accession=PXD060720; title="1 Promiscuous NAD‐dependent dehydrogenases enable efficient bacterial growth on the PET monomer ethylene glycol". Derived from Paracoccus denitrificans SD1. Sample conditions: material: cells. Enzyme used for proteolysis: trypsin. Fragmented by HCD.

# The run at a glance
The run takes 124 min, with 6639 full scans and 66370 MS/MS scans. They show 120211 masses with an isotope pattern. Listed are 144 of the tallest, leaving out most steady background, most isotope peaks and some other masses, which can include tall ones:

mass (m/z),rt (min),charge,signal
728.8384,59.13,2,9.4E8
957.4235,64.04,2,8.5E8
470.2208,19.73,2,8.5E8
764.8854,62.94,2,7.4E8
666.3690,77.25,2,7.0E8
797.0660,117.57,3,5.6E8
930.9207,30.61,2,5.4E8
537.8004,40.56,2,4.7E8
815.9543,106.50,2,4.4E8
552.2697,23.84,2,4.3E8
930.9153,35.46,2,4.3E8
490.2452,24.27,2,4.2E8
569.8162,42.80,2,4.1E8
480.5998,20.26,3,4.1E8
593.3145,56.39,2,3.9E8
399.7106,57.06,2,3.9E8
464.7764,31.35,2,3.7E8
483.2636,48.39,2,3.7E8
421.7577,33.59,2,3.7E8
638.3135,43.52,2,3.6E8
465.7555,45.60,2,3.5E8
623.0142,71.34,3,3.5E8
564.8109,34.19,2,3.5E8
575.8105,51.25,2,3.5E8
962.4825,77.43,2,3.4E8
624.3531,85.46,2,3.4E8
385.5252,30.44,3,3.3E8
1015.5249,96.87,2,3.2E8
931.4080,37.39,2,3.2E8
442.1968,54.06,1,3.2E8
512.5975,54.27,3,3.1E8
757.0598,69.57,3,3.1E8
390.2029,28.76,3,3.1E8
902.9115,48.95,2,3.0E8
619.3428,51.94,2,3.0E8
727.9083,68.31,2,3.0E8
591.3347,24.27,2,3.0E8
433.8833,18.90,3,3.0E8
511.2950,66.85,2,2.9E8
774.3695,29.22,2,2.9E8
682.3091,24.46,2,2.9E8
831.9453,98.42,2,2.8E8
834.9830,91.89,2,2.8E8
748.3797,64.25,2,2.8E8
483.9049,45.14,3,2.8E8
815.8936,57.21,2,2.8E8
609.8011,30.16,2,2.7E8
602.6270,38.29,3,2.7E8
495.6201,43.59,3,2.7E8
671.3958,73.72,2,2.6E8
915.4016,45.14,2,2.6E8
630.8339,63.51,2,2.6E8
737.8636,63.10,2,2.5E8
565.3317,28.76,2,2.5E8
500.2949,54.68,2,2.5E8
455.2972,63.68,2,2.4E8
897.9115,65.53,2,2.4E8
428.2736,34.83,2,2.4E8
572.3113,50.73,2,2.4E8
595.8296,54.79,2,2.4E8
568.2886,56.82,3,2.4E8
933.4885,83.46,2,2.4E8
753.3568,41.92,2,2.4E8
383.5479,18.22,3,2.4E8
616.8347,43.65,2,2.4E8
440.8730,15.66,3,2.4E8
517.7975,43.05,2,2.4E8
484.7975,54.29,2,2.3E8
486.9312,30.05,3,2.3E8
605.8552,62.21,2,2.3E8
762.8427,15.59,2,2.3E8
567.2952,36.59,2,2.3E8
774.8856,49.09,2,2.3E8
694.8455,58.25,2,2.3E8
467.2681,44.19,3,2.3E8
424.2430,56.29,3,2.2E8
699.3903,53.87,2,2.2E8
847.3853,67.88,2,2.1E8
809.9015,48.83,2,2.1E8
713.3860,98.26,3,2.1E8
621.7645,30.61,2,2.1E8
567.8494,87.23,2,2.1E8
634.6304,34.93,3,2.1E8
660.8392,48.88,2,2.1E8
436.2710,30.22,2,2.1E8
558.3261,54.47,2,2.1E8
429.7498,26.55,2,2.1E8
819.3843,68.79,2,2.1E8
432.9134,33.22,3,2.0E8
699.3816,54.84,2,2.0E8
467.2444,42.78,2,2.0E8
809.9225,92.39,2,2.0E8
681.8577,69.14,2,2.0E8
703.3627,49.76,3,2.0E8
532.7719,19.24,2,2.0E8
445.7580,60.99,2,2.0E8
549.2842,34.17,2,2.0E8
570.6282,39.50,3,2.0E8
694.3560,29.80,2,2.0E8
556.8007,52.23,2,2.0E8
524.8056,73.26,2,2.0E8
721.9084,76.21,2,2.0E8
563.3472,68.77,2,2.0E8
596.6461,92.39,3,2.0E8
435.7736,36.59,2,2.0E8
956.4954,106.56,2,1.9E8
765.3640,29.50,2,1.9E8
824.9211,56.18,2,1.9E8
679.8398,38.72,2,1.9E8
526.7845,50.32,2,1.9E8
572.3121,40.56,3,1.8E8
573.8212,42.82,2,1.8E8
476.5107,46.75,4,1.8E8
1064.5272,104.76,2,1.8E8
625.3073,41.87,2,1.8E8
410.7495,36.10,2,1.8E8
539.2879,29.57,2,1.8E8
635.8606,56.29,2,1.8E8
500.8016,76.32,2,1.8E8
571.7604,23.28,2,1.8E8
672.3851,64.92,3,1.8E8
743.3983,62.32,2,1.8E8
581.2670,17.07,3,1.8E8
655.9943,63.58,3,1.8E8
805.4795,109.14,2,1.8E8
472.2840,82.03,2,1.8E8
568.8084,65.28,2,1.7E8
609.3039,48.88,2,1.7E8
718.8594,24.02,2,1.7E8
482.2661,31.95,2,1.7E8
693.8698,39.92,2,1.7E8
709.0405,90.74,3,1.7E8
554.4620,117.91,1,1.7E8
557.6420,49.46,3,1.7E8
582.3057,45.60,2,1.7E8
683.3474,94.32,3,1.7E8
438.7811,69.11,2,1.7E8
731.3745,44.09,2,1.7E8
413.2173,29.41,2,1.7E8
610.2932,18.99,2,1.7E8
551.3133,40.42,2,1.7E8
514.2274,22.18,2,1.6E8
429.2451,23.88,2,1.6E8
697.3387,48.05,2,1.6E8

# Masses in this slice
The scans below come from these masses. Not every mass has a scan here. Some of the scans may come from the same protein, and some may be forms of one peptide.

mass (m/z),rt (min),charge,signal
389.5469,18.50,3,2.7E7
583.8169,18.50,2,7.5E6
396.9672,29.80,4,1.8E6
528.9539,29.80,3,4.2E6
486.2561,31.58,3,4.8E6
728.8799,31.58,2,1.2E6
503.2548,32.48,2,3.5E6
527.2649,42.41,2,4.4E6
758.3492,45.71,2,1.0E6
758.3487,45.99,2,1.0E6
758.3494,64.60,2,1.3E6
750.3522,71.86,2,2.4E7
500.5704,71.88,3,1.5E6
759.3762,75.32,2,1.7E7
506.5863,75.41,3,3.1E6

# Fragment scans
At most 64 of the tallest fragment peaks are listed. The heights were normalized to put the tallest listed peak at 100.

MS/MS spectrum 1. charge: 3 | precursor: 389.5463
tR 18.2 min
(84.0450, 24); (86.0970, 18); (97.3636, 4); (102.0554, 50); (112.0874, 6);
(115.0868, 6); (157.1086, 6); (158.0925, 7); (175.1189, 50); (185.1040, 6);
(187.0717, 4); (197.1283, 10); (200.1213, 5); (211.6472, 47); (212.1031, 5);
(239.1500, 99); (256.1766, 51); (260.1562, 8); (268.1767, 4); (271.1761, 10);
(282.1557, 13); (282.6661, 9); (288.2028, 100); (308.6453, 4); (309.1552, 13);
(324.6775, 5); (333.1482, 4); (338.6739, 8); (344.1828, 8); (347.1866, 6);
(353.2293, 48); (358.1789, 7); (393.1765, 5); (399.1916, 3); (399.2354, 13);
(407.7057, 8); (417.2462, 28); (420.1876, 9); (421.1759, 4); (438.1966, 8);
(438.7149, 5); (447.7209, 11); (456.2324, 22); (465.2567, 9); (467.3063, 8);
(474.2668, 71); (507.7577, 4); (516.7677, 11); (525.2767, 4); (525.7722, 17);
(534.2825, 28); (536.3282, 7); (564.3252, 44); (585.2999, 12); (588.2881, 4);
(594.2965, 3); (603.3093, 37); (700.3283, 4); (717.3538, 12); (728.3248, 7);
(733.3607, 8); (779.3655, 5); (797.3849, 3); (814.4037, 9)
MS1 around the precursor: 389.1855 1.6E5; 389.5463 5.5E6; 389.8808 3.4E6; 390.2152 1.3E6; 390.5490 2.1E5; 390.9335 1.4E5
Fragment assignments:
mz,ion
288.2028,y2
239.1500,b2-NH3
474.2668,y4
256.1766,b2
102.0554,imm. E
175.1189,y1
353.2293,b3
564.3252,b5
603.3093,y5
534.2825,y9^2
417.2462,y3
84.0450,imm. E-H2O
456.2324,y8^2
86.0970,imm. L/I
525.7722,y9-NH3^2
309.1552,internal-PPN
399.2354,y3-H2O
585.2999,y5-H2O
717.3538,y6
447.7209,y8-NH3^2
271.1761,y2-NH3
282.6661,b5^2
465.2567,internal-RPPN
814.4037,y7
338.6739,b6-NH3^2
438.1966,internal-PPNE
733.3607,b7-NH3
407.7057,y7^2
158.0925,y1-NH3
536.3282,a5
157.1086,y1-H2O
347.1866,b6^2
112.0874,imm. R-NH3
200.1213,y3-H2O^2
212.1031,internal-PN
700.3283,y6-NH3
187.0717,internal-EG
525.2767,y9-H2O^2
797.3849,y7-NH3
399.1916,y7-NH3^2
Assignment: VRPPNEGELR [99%]
Protein: NAD(P) transhydrogenase subunit alpha (Pden_4048, A1B9C0)

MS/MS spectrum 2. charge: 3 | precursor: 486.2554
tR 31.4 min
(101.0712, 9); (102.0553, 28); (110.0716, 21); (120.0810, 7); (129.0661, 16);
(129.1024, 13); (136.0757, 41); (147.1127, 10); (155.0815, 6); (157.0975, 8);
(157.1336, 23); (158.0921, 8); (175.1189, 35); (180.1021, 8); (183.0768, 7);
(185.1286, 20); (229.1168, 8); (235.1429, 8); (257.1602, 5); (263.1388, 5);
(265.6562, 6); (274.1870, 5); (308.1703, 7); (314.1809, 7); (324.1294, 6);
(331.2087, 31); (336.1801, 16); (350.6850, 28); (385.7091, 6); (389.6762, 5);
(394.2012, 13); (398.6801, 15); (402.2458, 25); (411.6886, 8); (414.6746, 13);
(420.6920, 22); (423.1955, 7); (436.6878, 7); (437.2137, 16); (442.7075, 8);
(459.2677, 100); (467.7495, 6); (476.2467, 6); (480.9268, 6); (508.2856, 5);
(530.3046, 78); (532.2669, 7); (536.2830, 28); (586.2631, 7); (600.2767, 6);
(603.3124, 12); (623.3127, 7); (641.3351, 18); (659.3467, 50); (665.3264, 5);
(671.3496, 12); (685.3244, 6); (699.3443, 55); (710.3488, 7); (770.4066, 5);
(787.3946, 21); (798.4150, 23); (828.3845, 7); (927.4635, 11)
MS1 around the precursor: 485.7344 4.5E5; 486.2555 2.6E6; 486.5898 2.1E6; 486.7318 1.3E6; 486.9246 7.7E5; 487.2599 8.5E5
Fragment assignments:
mz,ion
459.2677,y5
530.3046,y6
699.3443,b6
659.3467,y7
136.0757,imm. Y
175.1189,y1
331.2087,y3
102.0553,imm. E
536.2830,b5
402.2458,y4
798.4150,b7
110.0716,imm. H
641.3351,y7-H2O
129.0661,internal-AG
437.2137,b4
129.1024,internal-GV-CO
671.3496,a6
927.4635,b8
101.0712,internal-AG-CO
158.0921,y1-NH3
235.1429,internal-VY-CO
229.1168,internal-EV
157.0975,internal-GV
308.1703,b3
423.1955,internal-GHEV
314.1809,y3-NH3
324.1294,internal-GHE
265.6562,y6^2
274.1870,y2
263.1388,internal-VY
257.1602,y2-NH3
508.2856,a5
Assignment: LGHEVYVEAGAGVR [99%]
Protein: NAD(P) transhydrogenase subunit alpha (Pden_4048, A1B9C0)

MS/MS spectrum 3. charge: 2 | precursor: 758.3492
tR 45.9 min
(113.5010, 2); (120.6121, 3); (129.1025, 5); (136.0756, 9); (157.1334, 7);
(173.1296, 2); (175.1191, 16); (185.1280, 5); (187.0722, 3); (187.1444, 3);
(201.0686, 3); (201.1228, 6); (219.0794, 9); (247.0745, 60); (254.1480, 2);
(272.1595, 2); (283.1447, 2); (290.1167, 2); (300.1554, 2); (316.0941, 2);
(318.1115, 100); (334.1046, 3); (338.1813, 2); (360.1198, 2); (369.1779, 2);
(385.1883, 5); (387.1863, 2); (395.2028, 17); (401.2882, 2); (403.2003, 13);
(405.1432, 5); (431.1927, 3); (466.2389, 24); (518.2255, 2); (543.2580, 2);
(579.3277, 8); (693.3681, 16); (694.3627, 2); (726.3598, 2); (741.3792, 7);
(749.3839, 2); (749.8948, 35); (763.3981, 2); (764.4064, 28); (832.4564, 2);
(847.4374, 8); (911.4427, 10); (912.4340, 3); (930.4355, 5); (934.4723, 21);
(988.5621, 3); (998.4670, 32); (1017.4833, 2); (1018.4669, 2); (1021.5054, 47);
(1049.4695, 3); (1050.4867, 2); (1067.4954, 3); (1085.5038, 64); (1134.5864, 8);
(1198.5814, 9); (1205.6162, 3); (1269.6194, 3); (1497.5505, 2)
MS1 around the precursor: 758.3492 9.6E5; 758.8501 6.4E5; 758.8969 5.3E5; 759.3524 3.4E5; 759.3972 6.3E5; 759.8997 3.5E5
Fragment assignments:
mz,ion
318.1115,b3
1085.5038,y10
247.0745,b2
1021.5054,y10-CH4SO
998.4670,y9
764.4064,y7
466.2389,y4
934.4723,y9-CH4SO
395.2028,y3
175.1191,y1
693.3681,y6
403.2003,a4
911.4427,y8
1198.5814,y11
219.0794,a2
136.0756,imm. Y
1134.5864,y11-CH4SO
847.4374,y8-CH4SO
579.3277,y5
157.1334,internal-AL-CO
201.1228,internal-LS
185.1280,internal-AL
1269.6194,y12
431.1927,b4
187.0722,internal-DA
1067.4954,y10-H2O
300.1554,internal-DAL
518.2255,b5
254.1480,internal-ALS-H2O
387.1863,internal-DALS
272.1595,internal-ALS
290.1167,a3
543.2580,y10^2
173.1296,internal-LS-CO
338.1813,y2
Assignment: MDALSSM(ox)ANIAGYR [99%]
Protein: NAD(P) transhydrogenase subunit alpha (Pden_4048, A1B9C0)

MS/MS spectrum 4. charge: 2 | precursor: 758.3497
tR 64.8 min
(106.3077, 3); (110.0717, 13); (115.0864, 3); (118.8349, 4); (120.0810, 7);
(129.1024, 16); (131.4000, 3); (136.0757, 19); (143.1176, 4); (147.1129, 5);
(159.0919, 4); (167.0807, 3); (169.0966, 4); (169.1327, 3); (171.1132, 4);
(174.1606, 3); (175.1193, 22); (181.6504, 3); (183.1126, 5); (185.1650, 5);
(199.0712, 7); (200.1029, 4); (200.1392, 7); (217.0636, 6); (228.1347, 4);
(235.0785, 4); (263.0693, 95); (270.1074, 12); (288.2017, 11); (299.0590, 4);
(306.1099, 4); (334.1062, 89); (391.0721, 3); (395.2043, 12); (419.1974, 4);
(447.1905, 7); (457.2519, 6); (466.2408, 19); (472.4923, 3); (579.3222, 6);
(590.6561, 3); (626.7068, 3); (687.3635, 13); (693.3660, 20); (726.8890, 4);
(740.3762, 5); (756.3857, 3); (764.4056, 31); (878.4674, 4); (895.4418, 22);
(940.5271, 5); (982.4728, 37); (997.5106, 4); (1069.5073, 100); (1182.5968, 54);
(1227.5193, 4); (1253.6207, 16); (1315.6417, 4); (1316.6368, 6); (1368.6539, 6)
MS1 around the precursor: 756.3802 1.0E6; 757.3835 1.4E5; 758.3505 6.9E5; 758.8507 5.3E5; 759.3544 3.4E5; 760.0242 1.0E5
The same precursor as scan 3, but 19 min later. A modification may sit on another residue here, which would move the fragments between the two sites. Shared peaks include scan 3's y1, y3, y4, y5, y6 and y7.
Fragment assignments:
mz,ion
1069.5073,y10
263.0693,b2
334.1062,b3
1182.5968,y11
982.4728,y9
764.4056,y7
175.1193,y1
895.4418,y8
693.3660,y6
466.2408,y4
136.0757,imm. Y
1253.6207,y12
395.2043,y3
270.1074,b3-CH4SO
199.0712,b2-CH4SO
200.1392,internal-NI-CO
447.1905,b4
579.3222,y5
1368.6539,y13
306.1099,a3
235.0785,a2
228.1347,internal-NI
419.1974,a4
Assignment: M(ox)DALSSMANIAGYR [99%]
Protein: NAD(P) transhydrogenase subunit alpha (Pden_4048, A1B9C0)

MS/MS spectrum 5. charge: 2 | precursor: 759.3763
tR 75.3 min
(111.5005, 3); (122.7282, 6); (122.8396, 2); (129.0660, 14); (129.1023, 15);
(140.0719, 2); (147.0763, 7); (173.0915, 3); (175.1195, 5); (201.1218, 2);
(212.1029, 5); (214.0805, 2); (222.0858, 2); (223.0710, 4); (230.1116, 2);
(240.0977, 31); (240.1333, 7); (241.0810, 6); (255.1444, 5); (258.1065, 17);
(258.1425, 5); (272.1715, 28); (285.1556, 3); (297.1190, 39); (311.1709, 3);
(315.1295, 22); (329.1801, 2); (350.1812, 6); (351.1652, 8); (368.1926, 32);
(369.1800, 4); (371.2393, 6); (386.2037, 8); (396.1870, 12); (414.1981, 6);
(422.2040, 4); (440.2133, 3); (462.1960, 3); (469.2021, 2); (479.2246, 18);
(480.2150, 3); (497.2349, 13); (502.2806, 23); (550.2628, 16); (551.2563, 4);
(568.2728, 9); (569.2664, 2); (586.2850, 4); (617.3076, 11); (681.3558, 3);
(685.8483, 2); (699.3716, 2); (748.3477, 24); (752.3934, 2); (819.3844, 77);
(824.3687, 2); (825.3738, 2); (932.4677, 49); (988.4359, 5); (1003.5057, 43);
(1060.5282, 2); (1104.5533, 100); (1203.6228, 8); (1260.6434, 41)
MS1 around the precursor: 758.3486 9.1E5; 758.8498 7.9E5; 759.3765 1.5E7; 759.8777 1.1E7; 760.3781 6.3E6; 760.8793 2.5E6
Fragment assignments:
mz,ion
1104.5533,y10
819.3844,y7
932.4677,y8
1003.5057,y9
1260.6434,y12
297.1190,b3-H2O
240.0977,b2-H2O
272.1715,y2
748.3477,y6
502.2806,y4
315.1295,b3
258.1065,b2
497.2349,b5-H2O
396.1870,b4-H2O
617.3076,y5
568.2728,b6-H2O
1203.6228,y11
386.2037,a4
240.1333,internal-GVT-H2O
241.0810,b2-NH3
371.2393,y3
414.1981,b4
255.1444,y2-NH3
258.1425,internal-GVT
175.1195,y1
586.2850,b6
681.3558,b7-H2O
285.1556,internal-QGV
173.0915,internal-TA
329.1801,internal-GVTA
699.3716,b7
752.3934,b8-H2O
201.1218,internal-VT
685.8483,y13-H2O^2
230.1116,a2
Assignment: EQGVTAIAMDMVPR [99%]
Protein: NAD(P) transhydrogenase subunit alpha (Pden_4048, A1B9C0)

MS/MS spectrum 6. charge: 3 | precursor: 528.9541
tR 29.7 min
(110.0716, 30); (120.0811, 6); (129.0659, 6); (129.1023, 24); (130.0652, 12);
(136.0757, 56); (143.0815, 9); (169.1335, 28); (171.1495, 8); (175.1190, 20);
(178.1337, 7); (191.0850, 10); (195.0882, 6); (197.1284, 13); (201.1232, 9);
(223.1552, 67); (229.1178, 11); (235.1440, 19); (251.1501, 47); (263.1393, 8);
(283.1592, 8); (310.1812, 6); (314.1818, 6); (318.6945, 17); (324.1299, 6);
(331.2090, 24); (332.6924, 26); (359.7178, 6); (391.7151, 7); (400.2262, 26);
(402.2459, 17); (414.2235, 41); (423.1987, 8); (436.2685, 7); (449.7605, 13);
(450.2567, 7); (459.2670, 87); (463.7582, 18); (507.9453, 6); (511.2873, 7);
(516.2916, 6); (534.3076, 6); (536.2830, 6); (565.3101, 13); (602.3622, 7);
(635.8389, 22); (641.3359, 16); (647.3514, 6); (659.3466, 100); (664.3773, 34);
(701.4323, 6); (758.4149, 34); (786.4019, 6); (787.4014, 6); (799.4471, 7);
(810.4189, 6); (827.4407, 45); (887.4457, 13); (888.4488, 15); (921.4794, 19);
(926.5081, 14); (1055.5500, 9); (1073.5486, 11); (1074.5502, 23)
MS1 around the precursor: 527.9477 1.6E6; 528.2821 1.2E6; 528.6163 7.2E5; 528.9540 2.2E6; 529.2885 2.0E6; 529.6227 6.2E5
Against scan 2, the neutral mass is about 128.10 Da heavier. Shared peaks include scan 2's y1, y3, y4, y5 and y7. Shifted by that mass: scan 2's b3 to 436.2685 (b4 here), b4 to 565.3101 (b5 here), b5 to 664.3773 (b6 here), b6 to 827.4407 (b7 here), b7 to 926.5081 (b8 here).
Fragment assignments:
mz,ion
659.3466,y7
459.2670,y5
136.0757,imm. Y
827.4407,b7
414.2235,b7^2
664.3773,b6
758.4149,y8
110.0716,imm. H
332.6924,b6^2
331.2090,y3
175.1190,y1
921.4794,y9
235.1440,internal-VY-CO
463.7582,b8^2
402.2459,y4
641.3359,y7-H2O
926.5081,b8
565.3101,b5
229.1178,internal-EV
201.1232,internal-EV-CO
1055.5500,b9
263.1393,internal-VY
283.1592,b5^2
423.1987,internal-GHEV
436.2685,b4
799.4471,a7
129.0659,internal-AG
647.3514,b6-NH3
314.1818,y3-NH3
810.4189,b7-NH3
195.0882,internal-GH
324.1299,internal-GHE
Assignment: KLGHEVYVEAGAGVR [99%]
Protein: NAD(P) transhydrogenase subunit alpha (Pden_4048, A1B9C0)

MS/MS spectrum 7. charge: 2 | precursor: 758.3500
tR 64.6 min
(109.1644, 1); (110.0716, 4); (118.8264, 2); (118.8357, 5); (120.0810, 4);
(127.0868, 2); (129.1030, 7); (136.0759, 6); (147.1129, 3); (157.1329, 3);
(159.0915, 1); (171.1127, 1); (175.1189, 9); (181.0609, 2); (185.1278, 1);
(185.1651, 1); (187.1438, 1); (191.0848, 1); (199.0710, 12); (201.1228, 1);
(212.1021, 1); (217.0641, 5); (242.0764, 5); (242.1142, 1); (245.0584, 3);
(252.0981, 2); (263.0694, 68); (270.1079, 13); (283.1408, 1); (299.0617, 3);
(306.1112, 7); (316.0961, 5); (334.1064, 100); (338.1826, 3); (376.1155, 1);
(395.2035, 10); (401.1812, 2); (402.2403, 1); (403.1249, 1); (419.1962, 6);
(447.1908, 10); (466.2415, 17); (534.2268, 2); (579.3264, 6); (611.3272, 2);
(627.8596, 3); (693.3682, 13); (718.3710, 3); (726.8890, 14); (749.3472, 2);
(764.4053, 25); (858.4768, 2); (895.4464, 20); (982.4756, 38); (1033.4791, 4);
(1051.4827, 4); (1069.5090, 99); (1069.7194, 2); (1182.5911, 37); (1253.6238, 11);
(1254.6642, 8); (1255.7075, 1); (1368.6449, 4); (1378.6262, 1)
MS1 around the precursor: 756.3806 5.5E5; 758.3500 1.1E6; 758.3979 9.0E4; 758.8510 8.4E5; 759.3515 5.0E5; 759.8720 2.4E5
The same precursor as scan 4 and at about the same time. The peaks in common include that scan's y5, y6, y7, y8, y9, y10, y11 and y12.
Fragment assignments:
mz,ion
334.1064,b3
1069.5090,y10
263.0694,b2
982.4756,y9
1182.5911,y11
764.4053,y7
895.4464,y8
466.2415,y4
270.1079,b3-CH4SO
693.3682,y6
199.0710,b2-CH4SO
1253.6238,y12
447.1908,b4
395.2035,y3
175.1189,y1
306.1112,a3
579.3264,y5
136.0759,imm. Y
419.1962,a4
316.0961,b3-H2O
245.0584,b2-H2O
338.1826,y2
157.1329,internal-AL-CO
534.2268,b5
749.3472,prec-H2O^2
201.1228,internal-LS
185.1278,internal-AL
Assignment: M(ox)DALSSMANIAGYR [99%]
Protein: NAD(P) transhydrogenase subunit alpha (Pden_4048, A1B9C0)

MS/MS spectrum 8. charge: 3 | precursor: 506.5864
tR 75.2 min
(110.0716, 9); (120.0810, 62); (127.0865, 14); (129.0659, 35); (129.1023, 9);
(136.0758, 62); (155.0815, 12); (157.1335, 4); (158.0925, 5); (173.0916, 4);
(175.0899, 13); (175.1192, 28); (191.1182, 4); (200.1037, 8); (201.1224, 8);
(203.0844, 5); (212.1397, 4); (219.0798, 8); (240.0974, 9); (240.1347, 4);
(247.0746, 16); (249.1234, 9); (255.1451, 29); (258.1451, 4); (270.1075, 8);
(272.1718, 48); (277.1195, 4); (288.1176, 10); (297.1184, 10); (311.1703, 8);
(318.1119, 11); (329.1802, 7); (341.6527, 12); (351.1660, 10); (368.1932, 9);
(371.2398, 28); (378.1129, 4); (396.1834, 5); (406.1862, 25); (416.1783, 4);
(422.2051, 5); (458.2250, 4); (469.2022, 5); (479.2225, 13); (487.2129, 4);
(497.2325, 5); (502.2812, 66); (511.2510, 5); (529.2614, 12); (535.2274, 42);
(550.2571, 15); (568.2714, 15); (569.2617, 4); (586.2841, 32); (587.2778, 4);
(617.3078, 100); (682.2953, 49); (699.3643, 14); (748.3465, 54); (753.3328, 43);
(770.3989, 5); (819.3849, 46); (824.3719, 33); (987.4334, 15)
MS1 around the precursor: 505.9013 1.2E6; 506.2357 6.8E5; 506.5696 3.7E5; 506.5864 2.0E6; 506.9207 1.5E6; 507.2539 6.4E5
The same neutral mass as scan 5, in a different charge state and at about the same time. Recurring here: scan 5's b7, y1, y2, y3, y4, y5, y6 and y7.
Fragment assignments:
mz,ion
617.3078,y5
502.2812,y4
748.3465,y6
272.1718,y2
819.3849,y7
586.2841,b6
255.1451,y2-NH3
175.1192,y1
371.2398,y3
247.0746,internal-MD
568.2714,b6-H2O
699.3643,b7
175.0899,internal-AM-CO
155.0815,internal-TA-H2O
318.1119,internal-AMD
297.1184,b3-H2O
240.0974,b2-H2O
219.0798,internal-MD-CO
201.1224,internal-VT
329.1802,internal-GVTA
770.3989,b8
396.1834,b4-H2O
158.0925,y1-NH3
497.2325,b5-H2O
203.0844,internal-AM
173.0916,internal-TA
258.1451,internal-GVT
378.1129,internal-MDM
240.1347,internal-GVT-H2O
569.2617,b6-NH3
458.2250,y8-NH3^2
Assignment: EQGVTAIAMDMVPR [99%]
Protein: NAD(P) transhydrogenase subunit alpha (Pden_4048, A1B9C0)

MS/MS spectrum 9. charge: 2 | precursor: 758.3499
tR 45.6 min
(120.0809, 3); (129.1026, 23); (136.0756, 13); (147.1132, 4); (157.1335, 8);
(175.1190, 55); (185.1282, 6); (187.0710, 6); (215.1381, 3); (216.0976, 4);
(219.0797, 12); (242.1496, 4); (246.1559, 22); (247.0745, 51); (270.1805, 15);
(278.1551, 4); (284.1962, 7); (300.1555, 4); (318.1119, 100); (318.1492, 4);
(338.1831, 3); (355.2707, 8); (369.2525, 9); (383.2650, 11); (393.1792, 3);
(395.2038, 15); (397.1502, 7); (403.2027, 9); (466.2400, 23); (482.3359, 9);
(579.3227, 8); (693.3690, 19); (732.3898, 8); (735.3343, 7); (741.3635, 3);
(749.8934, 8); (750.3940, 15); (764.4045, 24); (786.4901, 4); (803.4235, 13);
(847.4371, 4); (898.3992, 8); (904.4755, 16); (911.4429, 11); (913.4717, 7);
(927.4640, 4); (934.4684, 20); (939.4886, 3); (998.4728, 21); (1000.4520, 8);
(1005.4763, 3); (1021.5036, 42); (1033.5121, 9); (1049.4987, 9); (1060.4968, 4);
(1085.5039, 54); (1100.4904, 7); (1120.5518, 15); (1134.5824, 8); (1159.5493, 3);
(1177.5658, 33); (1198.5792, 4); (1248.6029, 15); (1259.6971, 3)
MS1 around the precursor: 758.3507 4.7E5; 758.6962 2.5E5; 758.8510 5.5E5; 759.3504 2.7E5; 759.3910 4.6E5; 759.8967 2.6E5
The same precursor as scan 7, but 19 min earlier. A modification may sit on another residue here, which would move the fragments between the two sites. The peaks in common include scan 7's y1, y2, y3, y4, y5, y6 and y7.
Fragment assignments:
mz,ion
318.1119,b3
175.1190,y1
1085.5039,y10
247.0745,b2
1021.5036,y10-CH4SO
764.4045,y7
466.2400,y4
998.4728,y9
934.4684,y9-CH4SO
693.3690,y6
395.2038,y3
136.0756,imm. Y
219.0797,a2
911.4429,y8
579.3227,y5
157.1335,internal-AL-CO
185.1282,internal-AL
187.0710,internal-DA
300.1555,internal-DAL
847.4371,y8-CH4SO
242.1496,internal-IAG
1198.5792,y11
338.1831,y2
Assignment: MDALSSM(ox)ANIAGYR [99%]
Protein: NAD(P) transhydrogenase subunit alpha (Pden_4048, A1B9C0)
Probably mixed in: LKDAQNTAAM(ox)LTTYNEVDMK, charge 3, m/z 758.36; its peaks: y1 147.1132, y2 278.1551, y3 393.1792, y6 735.3343, y7 898.3992, b9 913.4717, y9 1100.4904

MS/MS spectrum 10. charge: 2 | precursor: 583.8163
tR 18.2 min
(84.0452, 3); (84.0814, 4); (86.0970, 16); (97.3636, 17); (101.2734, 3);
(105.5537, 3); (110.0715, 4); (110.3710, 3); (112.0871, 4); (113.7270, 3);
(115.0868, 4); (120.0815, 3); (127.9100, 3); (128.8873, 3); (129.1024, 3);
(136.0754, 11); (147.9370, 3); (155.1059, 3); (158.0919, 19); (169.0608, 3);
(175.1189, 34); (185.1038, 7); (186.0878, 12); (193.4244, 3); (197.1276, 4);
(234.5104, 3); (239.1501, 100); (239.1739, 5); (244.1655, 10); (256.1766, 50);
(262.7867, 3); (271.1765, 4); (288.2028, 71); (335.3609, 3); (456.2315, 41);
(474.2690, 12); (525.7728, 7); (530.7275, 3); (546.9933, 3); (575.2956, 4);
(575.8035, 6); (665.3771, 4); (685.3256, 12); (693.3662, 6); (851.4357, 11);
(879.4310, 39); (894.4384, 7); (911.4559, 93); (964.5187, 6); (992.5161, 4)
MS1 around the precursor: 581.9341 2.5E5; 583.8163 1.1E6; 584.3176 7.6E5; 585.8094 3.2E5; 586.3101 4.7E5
Same neutral mass as scan 1, in a different charge state and at about the same time. Shared peaks include that scan's b2, y1, y2, y4 and y8^2.
Fragment assignments:
mz,ion
239.1501,b2-NH3
911.4559,y8
288.2028,y2
256.1766,b2
456.2315,y8^2
879.4310,b8
175.1189,y1
158.0919,y1-NH3
86.0970,imm. L/I
474.2690,y4
851.4357,a8
525.7728,y9-NH3^2
894.4384,y8-NH3
693.3662,b6
964.5187,a9
992.5161,b9
271.1765,y2-NH3
665.3771,a6
112.0871,imm. R-NH3
84.0452,imm. E-H2O
Assignment: VRPPNEGELR [90%]
Protein: NAD(P) transhydrogenase subunit alpha (Pden_4048, A1B9C0)

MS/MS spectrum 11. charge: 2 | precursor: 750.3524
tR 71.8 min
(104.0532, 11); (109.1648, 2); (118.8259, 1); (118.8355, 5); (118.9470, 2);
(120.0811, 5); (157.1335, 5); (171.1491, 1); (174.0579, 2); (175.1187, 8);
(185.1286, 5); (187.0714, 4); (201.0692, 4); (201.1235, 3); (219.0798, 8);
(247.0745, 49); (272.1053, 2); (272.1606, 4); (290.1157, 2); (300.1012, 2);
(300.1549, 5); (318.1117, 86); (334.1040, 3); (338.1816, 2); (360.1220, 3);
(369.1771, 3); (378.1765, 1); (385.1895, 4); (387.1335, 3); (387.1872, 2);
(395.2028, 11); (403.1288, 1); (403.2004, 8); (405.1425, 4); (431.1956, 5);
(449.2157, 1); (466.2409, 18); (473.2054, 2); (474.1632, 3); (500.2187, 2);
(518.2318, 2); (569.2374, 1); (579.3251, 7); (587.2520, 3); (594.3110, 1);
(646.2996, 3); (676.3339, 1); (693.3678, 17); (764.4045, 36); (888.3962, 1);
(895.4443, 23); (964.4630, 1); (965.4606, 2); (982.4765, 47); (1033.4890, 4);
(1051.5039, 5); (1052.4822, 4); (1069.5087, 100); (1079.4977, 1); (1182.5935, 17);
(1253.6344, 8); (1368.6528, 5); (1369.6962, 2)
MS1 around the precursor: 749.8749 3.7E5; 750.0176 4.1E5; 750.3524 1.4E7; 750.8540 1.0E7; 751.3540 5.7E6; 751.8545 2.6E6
Relative to scan 3, the neutral mass is about 15.99 Da lighter. The peaks in common include scan 3's b5, y1, y2, y3, y4, y5, y6 and y7. Shifted by that mass: that scan's y8 to 895.4443, y9 to 982.4765, y10 to 1069.5087, y11 to 1182.5935, y12 to 1253.6344.
Fragment assignments:
mz,ion
1069.5087,y10
318.1117,b3
247.0745,b2
982.4765,y9
764.4045,y7
895.4443,y8
466.2409,y4
693.3678,y6
1182.5935,y11
104.0532,imm. M
395.2028,y3
175.1187,y1
403.2004,a4
219.0798,a2
1253.6344,y12
579.3251,y5
300.1549,internal-DAL
431.1956,b4
1368.6528,y13
157.1335,internal-AL-CO
1051.5039,y10-H2O
185.1286,internal-AL
187.0714,internal-DA
272.1606,internal-ALS
1052.4822,y10-NH3
587.2520,b6-H2O
201.1235,internal-LS
338.1816,y2
387.1872,internal-DALS
518.2318,b5
500.2187,b5-H2O
300.1012,b3-H2O
290.1157,a3
965.4606,y9-H2O 13C
964.4630,y9-H2O
378.1765,y3-NH3
449.2157,y4-NH3
Assignment: MDALSSMANIAGYR [99%]
Protein: NAD(P) transhydrogenase subunit alpha (Pden_4048, A1B9C0)

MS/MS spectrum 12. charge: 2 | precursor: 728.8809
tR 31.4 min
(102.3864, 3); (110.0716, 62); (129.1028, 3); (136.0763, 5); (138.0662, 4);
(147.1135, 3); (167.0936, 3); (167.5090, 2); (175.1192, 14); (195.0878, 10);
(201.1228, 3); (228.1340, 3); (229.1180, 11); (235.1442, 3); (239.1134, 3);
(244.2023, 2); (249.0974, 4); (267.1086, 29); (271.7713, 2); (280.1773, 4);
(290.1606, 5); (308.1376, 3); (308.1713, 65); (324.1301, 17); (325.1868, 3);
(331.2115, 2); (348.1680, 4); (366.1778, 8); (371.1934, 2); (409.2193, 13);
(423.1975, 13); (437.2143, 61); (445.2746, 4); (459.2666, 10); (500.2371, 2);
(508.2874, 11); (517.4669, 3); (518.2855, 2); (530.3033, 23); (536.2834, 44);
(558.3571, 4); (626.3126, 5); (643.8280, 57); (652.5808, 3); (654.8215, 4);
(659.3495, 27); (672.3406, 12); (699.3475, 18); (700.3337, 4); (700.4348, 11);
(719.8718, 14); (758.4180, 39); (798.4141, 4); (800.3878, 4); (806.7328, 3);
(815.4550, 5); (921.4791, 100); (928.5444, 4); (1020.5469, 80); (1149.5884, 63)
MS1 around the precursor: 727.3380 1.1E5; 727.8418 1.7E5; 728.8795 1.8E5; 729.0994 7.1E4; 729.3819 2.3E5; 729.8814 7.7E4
Same neutral mass as scan 2, at another charge and at about the same time. The peaks in common include scan 2's b5, b6, b7, y1, y3, y5, y6 and y7.
Fragment assignments:
mz,ion
921.4791,y9
1020.5469,y10
308.1713,b3
1149.5884,y11
110.0716,imm. H
437.2143,b4
643.8280,y12^2
536.2834,b5
758.4180,y8
267.1086,internal-HE
659.3495,y7
530.3033,y6
699.3475,b6
324.1301,internal-GHE
175.1192,y1
719.8718,prec-H2O^2
409.2193,a4
423.1975,internal-GHEV
672.3406,y13^2
508.2874,a5
229.1180,internal-EV
459.2666,y5
195.0878,internal-GH
366.1778,internal-HEV
290.1606,b3-H2O
136.0763,imm. Y
348.1680,internal-HEV-H2O
798.4141,b7
249.0974,internal-HE-H2O
280.1773,a3
201.1228,internal-EV-CO
228.1340,internal-AGV
239.1134,internal-HE-CO
167.0936,internal-GH-CO
331.2115,y3
Assignment: LGHEVYVEAGAGVR [99%]
Protein: NAD(P) transhydrogenase subunit alpha (Pden_4048, A1B9C0)

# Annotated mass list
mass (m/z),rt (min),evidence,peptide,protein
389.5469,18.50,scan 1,VRPPNEGELR,NAD(P) transhydrogenase subunit alpha (A1B9C0)
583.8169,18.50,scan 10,VRPPNEGELR,NAD(P) transhydrogenase subunit alpha (A1B9C0)
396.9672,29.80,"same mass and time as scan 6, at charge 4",KLGHEVYVEAGAGVR,NAD(P) transhydrogenase subunit alpha (A1B9C0)
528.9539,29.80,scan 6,KLGHEVYVEAGAGVR,NAD(P) transhydrogenase subunit alpha (A1B9C0)
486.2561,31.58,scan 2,LGHEVYVEAGAGVR,NAD(P) transhydrogenase subunit alpha (A1B9C0)
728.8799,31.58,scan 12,LGHEVYVEAGAGVR,NAD(P) transhydrogenase subunit alpha (A1B9C0)
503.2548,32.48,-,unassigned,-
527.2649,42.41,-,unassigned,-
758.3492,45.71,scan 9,MDALSSM(ox)ANIAGYR,NAD(P) transhydrogenase subunit alpha (A1B9C0)
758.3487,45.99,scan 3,MDALSSM(ox)ANIAGYR,NAD(P) transhydrogenase subunit alpha (A1B9C0)
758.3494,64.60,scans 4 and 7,M(ox)DALSSMANIAGYR,NAD(P) transhydrogenase subunit alpha (A1B9C0)
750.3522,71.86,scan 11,MDALSSMANIAGYR,NAD(P) transhydrogenase subunit alpha (A1B9C0)
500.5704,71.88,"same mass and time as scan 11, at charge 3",MDALSSMANIAGYR,NAD(P) transhydrogenase subunit alpha (A1B9C0)
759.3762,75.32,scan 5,EQGVTAIAMDMVPR,NAD(P) transhydrogenase subunit alpha (A1B9C0)
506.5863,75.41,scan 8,EQGVTAIAMDMVPR,NAD(P) transhydrogenase subunit alpha (A1B9C0)

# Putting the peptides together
- Scans 1, 2, 3, 4, 5, 6, 7, 8, 9, 10, 11 and 12: 5 peptides of NAD(P) transhydrogenase subunit alpha (Pden_4048, A1B9C0). These scans cover residues 28-42, 74-83, 109-122 and 129-142 of its 524 residues.